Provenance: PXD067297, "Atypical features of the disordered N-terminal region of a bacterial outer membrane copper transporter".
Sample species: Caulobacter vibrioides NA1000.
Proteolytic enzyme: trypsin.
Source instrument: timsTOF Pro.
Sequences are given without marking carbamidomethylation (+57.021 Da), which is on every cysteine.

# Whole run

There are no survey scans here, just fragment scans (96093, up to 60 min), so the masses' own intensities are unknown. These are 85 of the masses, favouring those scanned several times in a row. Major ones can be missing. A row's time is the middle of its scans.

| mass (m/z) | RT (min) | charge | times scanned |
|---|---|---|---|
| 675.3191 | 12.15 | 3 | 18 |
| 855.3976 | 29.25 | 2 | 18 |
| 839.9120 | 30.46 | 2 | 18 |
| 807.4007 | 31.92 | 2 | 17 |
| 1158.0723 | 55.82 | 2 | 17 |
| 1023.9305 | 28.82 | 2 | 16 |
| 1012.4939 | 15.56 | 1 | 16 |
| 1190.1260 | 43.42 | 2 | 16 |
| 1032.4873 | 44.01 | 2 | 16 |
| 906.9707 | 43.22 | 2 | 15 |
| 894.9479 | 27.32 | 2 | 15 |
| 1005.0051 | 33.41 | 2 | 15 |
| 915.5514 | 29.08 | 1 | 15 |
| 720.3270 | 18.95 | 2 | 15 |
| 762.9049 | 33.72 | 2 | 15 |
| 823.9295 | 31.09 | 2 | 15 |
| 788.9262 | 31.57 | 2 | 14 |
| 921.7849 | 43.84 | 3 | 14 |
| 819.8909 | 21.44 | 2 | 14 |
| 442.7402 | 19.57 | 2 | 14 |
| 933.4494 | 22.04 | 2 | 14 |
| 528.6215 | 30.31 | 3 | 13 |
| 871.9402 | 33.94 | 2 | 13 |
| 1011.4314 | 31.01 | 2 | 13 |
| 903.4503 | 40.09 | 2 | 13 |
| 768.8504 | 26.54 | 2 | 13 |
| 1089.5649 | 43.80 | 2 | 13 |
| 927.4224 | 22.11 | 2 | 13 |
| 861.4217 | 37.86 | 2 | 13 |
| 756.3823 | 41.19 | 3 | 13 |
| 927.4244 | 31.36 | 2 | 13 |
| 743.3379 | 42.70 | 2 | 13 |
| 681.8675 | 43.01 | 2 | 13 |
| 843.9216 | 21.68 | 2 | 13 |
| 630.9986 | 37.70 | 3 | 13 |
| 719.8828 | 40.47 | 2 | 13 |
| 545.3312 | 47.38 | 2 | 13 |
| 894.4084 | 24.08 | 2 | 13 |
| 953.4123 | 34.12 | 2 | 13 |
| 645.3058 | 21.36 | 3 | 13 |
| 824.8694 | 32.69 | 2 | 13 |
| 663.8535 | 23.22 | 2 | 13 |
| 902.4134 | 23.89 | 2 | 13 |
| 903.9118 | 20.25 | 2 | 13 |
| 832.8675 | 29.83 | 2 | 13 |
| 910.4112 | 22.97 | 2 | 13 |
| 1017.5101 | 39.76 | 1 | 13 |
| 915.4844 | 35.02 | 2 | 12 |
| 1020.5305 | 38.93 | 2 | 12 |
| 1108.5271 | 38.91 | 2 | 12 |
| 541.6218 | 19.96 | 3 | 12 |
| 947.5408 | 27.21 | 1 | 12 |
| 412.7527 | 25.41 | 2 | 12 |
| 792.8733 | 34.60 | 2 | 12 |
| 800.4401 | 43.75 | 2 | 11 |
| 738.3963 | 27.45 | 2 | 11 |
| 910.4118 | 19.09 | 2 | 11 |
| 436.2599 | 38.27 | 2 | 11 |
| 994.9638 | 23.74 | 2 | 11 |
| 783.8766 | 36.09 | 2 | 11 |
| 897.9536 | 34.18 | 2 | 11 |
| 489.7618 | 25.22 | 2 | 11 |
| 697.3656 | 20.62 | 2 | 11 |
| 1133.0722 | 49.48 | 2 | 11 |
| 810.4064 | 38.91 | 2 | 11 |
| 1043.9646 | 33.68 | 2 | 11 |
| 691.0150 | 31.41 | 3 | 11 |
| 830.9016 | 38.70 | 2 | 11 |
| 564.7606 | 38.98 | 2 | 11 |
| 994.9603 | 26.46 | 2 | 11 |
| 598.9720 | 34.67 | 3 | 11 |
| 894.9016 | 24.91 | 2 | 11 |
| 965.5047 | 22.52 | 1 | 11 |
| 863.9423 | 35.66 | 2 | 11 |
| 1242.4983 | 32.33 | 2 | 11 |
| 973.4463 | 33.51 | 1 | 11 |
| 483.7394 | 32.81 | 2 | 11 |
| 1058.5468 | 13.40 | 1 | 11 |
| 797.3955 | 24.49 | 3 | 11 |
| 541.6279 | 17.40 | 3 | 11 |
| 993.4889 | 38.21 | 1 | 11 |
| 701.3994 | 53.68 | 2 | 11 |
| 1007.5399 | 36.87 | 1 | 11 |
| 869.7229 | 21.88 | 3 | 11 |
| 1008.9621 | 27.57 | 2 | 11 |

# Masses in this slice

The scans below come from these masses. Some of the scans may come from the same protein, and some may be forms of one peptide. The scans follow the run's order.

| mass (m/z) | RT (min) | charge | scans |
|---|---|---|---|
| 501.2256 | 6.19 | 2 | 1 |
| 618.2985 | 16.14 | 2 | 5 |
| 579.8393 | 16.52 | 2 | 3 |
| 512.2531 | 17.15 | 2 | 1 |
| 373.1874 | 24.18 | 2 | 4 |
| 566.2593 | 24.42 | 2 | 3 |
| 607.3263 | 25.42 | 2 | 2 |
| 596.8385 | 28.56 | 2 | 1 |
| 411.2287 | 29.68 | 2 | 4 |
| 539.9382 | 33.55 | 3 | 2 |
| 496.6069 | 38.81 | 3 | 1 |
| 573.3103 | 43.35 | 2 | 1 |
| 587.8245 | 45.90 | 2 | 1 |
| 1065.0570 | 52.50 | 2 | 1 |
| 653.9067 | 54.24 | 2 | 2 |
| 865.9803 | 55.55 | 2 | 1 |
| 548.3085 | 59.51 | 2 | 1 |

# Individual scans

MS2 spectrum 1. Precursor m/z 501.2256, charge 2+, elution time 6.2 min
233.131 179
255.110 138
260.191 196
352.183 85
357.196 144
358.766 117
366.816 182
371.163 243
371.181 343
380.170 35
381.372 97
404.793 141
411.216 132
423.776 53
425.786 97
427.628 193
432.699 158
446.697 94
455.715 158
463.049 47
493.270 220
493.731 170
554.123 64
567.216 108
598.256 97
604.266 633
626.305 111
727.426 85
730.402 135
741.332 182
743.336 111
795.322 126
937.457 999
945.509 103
Interpretation: M[+15.9949]LHEANDR
Match probability: 90%
Other contenders: none
Protein: TetR-family transcriptional regulator (CCNA_02161, A0A0H3C9Q1)
Peak labels: 233.131 is a2, 255.110 is b4-H2O++, 371.163 is y6++, 380.170 is b3-H2O, 598.256 is b5, 604.266 is y5, 741.332 is y6

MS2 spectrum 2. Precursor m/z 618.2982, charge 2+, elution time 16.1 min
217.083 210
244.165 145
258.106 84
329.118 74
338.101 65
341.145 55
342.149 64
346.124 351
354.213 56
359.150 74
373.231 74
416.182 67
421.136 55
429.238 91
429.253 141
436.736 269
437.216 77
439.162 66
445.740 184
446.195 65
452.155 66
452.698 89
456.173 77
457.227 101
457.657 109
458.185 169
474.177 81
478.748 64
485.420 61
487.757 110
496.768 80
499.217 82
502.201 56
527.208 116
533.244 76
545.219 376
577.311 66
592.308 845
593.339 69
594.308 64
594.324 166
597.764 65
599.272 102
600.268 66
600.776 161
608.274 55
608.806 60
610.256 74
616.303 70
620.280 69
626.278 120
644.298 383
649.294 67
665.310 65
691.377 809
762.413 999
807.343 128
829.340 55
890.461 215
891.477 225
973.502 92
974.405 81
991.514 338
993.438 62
Interpretation: unknown

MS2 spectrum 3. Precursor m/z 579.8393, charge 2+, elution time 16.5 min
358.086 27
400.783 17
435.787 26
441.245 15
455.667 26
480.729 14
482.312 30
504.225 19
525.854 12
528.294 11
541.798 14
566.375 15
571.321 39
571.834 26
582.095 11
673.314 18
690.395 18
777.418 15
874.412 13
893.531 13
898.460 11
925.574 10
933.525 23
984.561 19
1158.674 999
Interpretation: no reliable match

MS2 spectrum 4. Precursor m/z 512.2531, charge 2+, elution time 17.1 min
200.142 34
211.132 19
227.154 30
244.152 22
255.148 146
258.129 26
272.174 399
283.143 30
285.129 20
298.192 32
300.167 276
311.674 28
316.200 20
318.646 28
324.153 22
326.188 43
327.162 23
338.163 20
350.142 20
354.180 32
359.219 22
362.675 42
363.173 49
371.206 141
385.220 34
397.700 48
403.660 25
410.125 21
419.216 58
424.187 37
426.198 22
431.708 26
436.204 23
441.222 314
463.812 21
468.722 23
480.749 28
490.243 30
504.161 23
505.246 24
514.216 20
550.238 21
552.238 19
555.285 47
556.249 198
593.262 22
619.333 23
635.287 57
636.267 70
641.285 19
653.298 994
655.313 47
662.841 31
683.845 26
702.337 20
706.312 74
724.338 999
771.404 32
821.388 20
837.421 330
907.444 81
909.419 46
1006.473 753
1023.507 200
Interpretation: WLAPDHER
Match probability: 99%
Other contenders: none
Protein: TetR-family transcriptional regulator (CCNA_02161, A0A0H3C9Q1)
Peak labels: 272.174 is a2, 300.167 is b2, 318.646 is y5-NH3++, 362.675 is y6++, 371.206 is b3, 419.216 is y7++, 424.187 is y3-NH3, 441.222 is y3, 556.249 is y4, 635.287 is y5-H2O, 636.267 is y5-NH3, 653.298 is y5, 702.337 is b6-H2O, 724.338 is y6, 837.421 is y7, 1023.507 is parent

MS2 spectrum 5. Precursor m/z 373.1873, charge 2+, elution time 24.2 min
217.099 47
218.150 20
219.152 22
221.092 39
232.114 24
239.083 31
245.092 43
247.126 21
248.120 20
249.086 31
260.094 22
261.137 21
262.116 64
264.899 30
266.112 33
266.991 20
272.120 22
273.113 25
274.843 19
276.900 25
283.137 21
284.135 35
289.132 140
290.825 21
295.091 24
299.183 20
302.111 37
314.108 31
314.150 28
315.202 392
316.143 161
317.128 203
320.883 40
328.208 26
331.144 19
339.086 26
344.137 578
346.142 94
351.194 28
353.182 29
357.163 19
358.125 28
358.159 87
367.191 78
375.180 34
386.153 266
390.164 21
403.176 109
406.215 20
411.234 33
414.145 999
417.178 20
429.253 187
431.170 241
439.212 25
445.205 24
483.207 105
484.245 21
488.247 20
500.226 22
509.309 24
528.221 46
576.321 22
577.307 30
Interpretation: unidentified

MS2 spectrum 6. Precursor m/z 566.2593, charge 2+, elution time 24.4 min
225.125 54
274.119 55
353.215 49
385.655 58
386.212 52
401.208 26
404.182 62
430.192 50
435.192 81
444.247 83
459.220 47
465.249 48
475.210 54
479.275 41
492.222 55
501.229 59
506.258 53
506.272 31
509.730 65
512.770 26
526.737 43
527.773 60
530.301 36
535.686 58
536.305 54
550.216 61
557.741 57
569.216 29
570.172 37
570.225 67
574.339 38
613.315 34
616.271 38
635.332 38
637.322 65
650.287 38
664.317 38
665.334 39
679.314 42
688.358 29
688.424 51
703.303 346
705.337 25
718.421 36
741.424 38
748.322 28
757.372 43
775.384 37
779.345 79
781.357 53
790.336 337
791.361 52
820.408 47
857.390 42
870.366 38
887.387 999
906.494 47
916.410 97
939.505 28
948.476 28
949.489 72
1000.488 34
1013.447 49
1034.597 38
Interpretation: MLPSSYYDR
Match probability: 99%
Other contenders: none
Protein: NADPH-dependent FMN reductase ArsH (CCNA_01574, A0A0H3C6Z4)
Peak labels: 492.222 is y8-NH3++, 557.741 is parent-NH3++, 616.271 is y4, 679.314 is b6, 703.303 is y5, 790.336 is y6, 870.366 is y7-NH3, 887.387 is y7

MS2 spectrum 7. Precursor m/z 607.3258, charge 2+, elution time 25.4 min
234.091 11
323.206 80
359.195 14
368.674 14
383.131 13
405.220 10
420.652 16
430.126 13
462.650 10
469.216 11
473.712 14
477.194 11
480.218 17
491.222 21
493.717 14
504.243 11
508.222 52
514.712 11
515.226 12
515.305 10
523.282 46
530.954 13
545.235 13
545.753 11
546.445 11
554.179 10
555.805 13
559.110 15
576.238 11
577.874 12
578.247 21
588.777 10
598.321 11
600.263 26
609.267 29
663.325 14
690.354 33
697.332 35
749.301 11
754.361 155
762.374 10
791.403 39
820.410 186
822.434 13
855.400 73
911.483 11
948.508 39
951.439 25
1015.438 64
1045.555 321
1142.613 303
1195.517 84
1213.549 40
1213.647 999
Interpretation: APPKPSFWQR
Match probability: 99%
Other contenders: none
Protein: Aldo-keto reductase family protein (CCNA_02590, A0A0H3C9H2)
Peak labels: 323.206 is internal-PPK, 523.282 is y8++, 598.321 is parent-H2O++, 820.410 is y6, 911.483 is b8, 948.508 is y7, 1045.555 is y8, 1142.613 is y9, 1213.647 is parent

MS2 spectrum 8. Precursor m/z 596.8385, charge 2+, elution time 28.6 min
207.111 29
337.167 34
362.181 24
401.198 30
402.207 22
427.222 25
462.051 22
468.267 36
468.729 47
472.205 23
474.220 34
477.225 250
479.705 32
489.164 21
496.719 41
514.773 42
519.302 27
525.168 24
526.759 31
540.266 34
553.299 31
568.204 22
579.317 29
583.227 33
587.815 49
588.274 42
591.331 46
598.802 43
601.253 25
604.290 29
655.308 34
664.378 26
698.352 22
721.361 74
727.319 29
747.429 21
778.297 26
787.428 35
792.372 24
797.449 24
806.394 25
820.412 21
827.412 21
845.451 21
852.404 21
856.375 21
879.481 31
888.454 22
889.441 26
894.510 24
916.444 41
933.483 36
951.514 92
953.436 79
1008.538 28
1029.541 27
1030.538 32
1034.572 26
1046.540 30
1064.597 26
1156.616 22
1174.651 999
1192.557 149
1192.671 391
Interpretation: QLGPHTLDALK
Match probability: 90%
Other contenders: none
Protein: Aldo-keto reductase family protein (CCNA_02590, A0A0H3C9H2)
Peak labels: 514.773 is b10-H2O++, 747.429 is b7, 797.449 is y7, 894.510 is y8, 916.444 is b9-NH3, 933.483 is b9, 951.514 is y9, 1029.541 is b10-NH3, 1030.538 is b10-NH3 isotope, 1064.597 is y10, 1192.671 is parent

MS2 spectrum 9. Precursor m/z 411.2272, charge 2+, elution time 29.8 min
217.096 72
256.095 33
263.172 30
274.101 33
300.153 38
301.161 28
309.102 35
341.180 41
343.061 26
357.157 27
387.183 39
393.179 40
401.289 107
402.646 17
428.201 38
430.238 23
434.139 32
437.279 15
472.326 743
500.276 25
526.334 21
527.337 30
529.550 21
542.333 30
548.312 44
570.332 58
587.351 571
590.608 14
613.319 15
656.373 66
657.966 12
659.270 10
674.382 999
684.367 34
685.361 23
Interpretation: FSDALLR
Match probability: 98%
Other contenders: none
Protein: TetR-family transcriptional regulator (CCNA_02161, A0A0H3C9Q1)
Peak labels: 217.096 is b2-H2O, 256.095 is internal-SDA-H2O, 274.101 is internal-SDA, 300.153 is internal-DAL, 401.289 is y3, 472.326 is y4, 570.332 is y5-NH3, 587.351 is y5, 656.373 is y6-H2O, 674.382 is y6

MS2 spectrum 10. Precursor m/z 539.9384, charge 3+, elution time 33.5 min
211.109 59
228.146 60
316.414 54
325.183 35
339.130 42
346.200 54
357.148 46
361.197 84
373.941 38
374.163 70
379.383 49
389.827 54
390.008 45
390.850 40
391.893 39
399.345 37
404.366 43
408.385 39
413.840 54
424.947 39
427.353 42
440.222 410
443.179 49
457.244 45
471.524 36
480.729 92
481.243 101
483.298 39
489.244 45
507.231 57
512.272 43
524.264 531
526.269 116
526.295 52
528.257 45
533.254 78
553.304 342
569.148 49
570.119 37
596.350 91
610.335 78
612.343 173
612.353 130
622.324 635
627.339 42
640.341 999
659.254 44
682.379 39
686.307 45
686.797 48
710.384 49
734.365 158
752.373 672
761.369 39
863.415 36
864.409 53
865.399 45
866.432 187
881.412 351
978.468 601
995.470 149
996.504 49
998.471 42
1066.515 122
Interpretation: ARPDLSPEEVYWR
Match probability: 99%
Other contenders: none
Protein: TetR-family transcriptional regulator (CCNA_02161, A0A0H3C9Q1)
Peak labels: 228.146 is b2, 361.197 is y2, 440.222 is b4, 443.179 is internal-SPEE, 480.729 is y7-H2O++, 489.244 is b9-H2O++, 507.231 is y3-NH3, 524.264 is y3, 533.254 is y8++, 553.304 is b5, 612.343 is a6, 622.324 is b6-H2O, 640.341 is b6, 734.365 is y5-H2O, 752.373 is y5, 863.415 is y6-H2O, 866.432 is b8, 881.412 is y6, 978.468 is y7, 995.470 is b9

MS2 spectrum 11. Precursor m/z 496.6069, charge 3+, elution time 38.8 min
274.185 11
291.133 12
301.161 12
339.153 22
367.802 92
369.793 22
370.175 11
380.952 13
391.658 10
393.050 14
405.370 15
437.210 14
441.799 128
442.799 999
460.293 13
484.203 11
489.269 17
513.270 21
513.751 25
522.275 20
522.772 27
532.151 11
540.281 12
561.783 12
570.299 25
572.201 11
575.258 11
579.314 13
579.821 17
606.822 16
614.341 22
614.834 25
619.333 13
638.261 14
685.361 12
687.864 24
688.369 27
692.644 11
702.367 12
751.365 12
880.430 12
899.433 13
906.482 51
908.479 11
Interpretation: LFALHGFQNVSVR
Match probability: 90%
Other contenders: none
Protein: TetR-family transcriptional regulator (CCNA_02161, A0A0H3C9Q1)
Peak labels: 274.185 is y2, 460.293 is y4, 513.270 is y9-H2O++, 513.751 is y9-NH3++, 522.275 is y9++, 570.299 is y10-NH3++, 614.341 is y11++, 685.361 is y6-NH3, 687.864 is y12++, 688.369 is y12++ isotope, 906.482 is y8

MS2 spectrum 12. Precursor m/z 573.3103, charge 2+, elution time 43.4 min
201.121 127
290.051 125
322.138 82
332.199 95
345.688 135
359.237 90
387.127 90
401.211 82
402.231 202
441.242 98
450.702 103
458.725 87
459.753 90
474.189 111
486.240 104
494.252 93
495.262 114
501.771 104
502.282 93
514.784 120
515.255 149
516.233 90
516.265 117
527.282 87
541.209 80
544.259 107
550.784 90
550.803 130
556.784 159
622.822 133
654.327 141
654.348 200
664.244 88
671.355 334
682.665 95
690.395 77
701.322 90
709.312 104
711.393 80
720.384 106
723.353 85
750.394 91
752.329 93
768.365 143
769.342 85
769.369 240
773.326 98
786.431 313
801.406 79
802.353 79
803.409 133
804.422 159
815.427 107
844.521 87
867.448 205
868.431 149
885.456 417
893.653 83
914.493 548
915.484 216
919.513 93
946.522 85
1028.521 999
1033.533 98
Interpretation: LFALHGFQNV
Match probability: 98%
Other contenders: none
Protein: TetR-family transcriptional regulator (CCNA_02161, A0A0H3C9Q1)
Peak labels: 332.199 is b3, 786.431 is b7, 868.431 is y8-NH3, 885.456 is y8, 914.493 is b8, 1028.521 is b9

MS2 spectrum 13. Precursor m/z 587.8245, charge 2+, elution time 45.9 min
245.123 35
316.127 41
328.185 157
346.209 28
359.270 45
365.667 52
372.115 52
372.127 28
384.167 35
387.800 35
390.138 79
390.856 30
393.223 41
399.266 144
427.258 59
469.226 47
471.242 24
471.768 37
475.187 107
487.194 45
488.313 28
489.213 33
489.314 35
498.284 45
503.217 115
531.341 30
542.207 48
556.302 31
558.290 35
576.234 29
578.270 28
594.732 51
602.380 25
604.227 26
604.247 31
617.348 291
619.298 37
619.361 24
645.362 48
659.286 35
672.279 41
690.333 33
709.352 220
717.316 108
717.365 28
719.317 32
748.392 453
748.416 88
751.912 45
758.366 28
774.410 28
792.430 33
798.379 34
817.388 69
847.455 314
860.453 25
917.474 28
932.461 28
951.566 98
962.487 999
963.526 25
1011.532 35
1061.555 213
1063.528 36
Interpretation: LVDVMEELVK
Match probability: 99%
Other contenders: none
Protein: NADPH-dependent FMN reductase ArsH (CCNA_01574, A0A0H3C6Z4)
Peak labels: 328.185 is b3, 359.270 is y3, 427.258 is b4, 471.242 is internal-EELV, 475.187 is internal-DVME, 488.313 is y4, 503.217 is internal-MEEL, 558.290 is b5, 617.348 is y5, 748.392 is y6, 798.379 is b7-H2O, 847.455 is y7, 962.487 is y8, 1061.555 is y9

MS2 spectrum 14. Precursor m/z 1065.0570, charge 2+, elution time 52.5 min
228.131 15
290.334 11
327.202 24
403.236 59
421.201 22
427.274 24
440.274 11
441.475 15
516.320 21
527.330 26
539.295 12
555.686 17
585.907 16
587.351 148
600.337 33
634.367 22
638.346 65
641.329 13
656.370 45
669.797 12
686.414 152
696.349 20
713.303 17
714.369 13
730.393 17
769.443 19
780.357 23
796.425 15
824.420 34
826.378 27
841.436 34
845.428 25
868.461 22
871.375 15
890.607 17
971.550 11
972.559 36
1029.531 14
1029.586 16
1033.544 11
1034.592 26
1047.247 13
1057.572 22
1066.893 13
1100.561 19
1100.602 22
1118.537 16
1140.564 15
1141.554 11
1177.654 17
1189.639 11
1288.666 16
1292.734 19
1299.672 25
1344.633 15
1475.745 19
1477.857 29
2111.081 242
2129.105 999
Interpretation: LNVLSEGQTSEADVVALLDR
Match probability: 99%
Other contenders: none
Protein: TetR-family transcriptional regulator (CCNA_02161, A0A0H3C9Q1)
Peak labels: 228.131 is b2, 327.202 is b3, 403.236 is y3, 516.320 is y4, 587.351 is y5, 638.346 is b6-H2O, 656.370 is b6, 686.414 is y6, 696.349 is b7-NH3, 824.420 is b8-NH3, 841.436 is b8, 845.428 is y16++, 971.550 is y9, 1029.531 is b10, 1100.602 is y10, 1140.564 is b11-H2O, 1141.554 is b11-NH3, 1288.666 is y12, 1344.633 is b13, 2129.105 is parent

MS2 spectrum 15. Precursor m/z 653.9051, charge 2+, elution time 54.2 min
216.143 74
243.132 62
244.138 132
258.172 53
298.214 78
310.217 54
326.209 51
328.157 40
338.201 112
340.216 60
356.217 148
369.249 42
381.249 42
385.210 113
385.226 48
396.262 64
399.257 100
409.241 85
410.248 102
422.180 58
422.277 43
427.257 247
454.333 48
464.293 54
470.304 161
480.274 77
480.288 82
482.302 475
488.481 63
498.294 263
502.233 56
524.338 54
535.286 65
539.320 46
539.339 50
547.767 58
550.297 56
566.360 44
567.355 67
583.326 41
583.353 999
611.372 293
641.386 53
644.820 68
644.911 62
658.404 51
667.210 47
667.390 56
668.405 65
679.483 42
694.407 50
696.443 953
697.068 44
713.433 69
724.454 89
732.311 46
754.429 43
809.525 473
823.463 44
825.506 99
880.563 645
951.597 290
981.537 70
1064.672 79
Interpretation: EILAALLTPPLR
Match probability: 99%
Other contenders: none
Protein: TetR-family transcriptional regulator (CCNA_02161, A0A0H3C9Q1)
Peak labels: 243.132 is b2, 298.214 is internal-ILA, 338.201 is b3-H2O, 340.216 is y6-NH3++, 356.217 is b3, 369.249 is internal-ILAA, 396.262 is y7-H2O++, 399.257 is a4, 409.241 is b4-H2O, 427.257 is b4, 464.293 is y4-H2O, 480.288 is b5-H2O, 482.302 is y4, 498.294 is b5, 524.338 is y10-NH3++, 583.353 is y5, 611.372 is b6, 644.911 is parent-H2O++, 696.443 is y6, 724.454 is b7, 809.525 is y7, 825.506 is b8, 880.563 is y8, 951.597 is y9, 1064.672 is y10

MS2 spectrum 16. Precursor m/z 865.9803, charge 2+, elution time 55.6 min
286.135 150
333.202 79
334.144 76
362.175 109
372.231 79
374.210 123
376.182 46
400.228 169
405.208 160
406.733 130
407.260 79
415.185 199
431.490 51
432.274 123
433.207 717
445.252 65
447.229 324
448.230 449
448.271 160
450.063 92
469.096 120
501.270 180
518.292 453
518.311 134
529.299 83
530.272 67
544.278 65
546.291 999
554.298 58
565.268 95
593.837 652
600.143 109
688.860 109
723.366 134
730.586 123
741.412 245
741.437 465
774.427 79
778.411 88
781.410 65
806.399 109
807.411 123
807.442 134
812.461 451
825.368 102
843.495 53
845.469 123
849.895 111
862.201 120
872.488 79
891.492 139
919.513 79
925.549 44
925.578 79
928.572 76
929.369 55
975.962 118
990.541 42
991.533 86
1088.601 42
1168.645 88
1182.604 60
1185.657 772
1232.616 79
Interpretation: ALFDVPYLAPEVQLR
Match probability: 90%
Other contenders: none
Protein: UDP-N-acetylglucosamine--N-acetylmuramyl-(pentapeptide) pyrophosphoryl-undecaprenol N-acetylglucosamine transferase (murG, B8H091)
Peak labels: 406.733 is y7++, 447.229 is b4, 518.292 is a5, 546.291 is b5, 741.437 is y6, 778.411 is a7, 806.399 is b7, 812.461 is y7, 925.549 is y8, 990.541 is b9, 1088.601 is y9, 1168.645 is y10-NH3, 1185.657 is y10

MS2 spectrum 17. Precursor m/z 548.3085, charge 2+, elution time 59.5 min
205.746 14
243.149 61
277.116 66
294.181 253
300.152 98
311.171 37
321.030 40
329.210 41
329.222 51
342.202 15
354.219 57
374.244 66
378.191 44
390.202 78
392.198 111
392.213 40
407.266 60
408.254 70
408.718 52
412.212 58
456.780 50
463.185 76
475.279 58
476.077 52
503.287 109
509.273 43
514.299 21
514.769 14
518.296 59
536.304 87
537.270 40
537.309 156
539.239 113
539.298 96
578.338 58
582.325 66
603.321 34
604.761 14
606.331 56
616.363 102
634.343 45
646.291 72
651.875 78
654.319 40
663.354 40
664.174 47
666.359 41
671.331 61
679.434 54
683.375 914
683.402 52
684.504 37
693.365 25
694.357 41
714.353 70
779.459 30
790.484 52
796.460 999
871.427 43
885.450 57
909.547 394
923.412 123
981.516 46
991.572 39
Interpretation: DALLFEIFK
Match probability: 99%
Other contenders: none
Protein: TetR-family transcriptional regulator (CCNA_02161, A0A0H3C9Q1)
Peak labels: 277.116 is internal-FE, 294.181 is y2, 300.152 is b3, 374.244 is internal-LLF, 390.202 is internal-LFE, 407.266 is y3, 503.287 is internal-LLFE, 518.296 is y4-H2O, 536.304 is y4, 537.270 is internal-FEIF, 539.298 is parent-H2O++, 666.359 is y5-NH3, 671.331 is b6-H2O, 683.375 is y5, 796.460 is y6, 909.547 is y7

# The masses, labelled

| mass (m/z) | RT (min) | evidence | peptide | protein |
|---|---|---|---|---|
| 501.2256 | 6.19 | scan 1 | M[+15.9949]LHEANDR | TetR-family transcriptional regulator (A0A0H3C9Q1) |
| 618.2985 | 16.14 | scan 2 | no label | - |
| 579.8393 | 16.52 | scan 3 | no label | - |
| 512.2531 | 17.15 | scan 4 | WLAPDHER | TetR-family transcriptional regulator (A0A0H3C9Q1) |
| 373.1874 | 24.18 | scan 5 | no label | - |
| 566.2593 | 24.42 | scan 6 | MLPSSYYDR | NADPH-dependent FMN reductase ArsH (A0A0H3C6Z4) |
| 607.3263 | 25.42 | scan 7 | APPKPSFWQR | Aldo-keto reductase family protein (A0A0H3C9H2) |
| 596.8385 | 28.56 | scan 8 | QLGPHTLDALK | Aldo-keto reductase family protein (A0A0H3C9H2) |
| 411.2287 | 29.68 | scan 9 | FSDALLR | TetR-family transcriptional regulator (A0A0H3C9Q1) |
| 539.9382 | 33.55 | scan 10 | ARPDLSPEEVYWR | TetR-family transcriptional regulator (A0A0H3C9Q1) |
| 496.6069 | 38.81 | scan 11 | LFALHGFQNVSVR | TetR-family transcriptional regulator (A0A0H3C9Q1) |
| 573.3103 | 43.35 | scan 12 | LFALHGFQNV | TetR-family transcriptional regulator (A0A0H3C9Q1) |
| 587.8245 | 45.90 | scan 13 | LVDVMEELVK | NADPH-dependent FMN reductase ArsH (A0A0H3C6Z4) |
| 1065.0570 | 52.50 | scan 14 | LNVLSEGQTSEADVVALLDR | TetR-family transcriptional regulator (A0A0H3C9Q1) |
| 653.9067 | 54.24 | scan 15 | EILAALLTPPLR | TetR-family transcriptional regulator (A0A0H3C9Q1) |
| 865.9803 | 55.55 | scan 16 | ALFDVPYLAPEVQLR | murG |
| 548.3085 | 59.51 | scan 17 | DALLFEIFK | TetR-family transcriptional regulator (A0A0H3C9Q1) |

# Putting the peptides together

- Scans 1, 4, 9, 10, 11, 12, 14, 15 and 17: 9 peptides of TetR-family transcriptional regulator (CCNA_02161, A0A0H3C9Q1). These scans cover residues 33-45, 66-74, 87-94, 103-122, 154-173 and 192-211 of its 222 residues.
- Scans 6 and 13: 2 peptides of NADPH-dependent FMN reductase ArsH (CCNA_01574, A0A0H3C6Z4). These scans cover residues 183-201 of its 244 residues.
- Scans 7 and 8: 2 peptides of Aldo-keto reductase family protein (CCNA_02590, A0A0H3C9H2). These scans cover residues 83-93 and 202-211 of its 296 residues.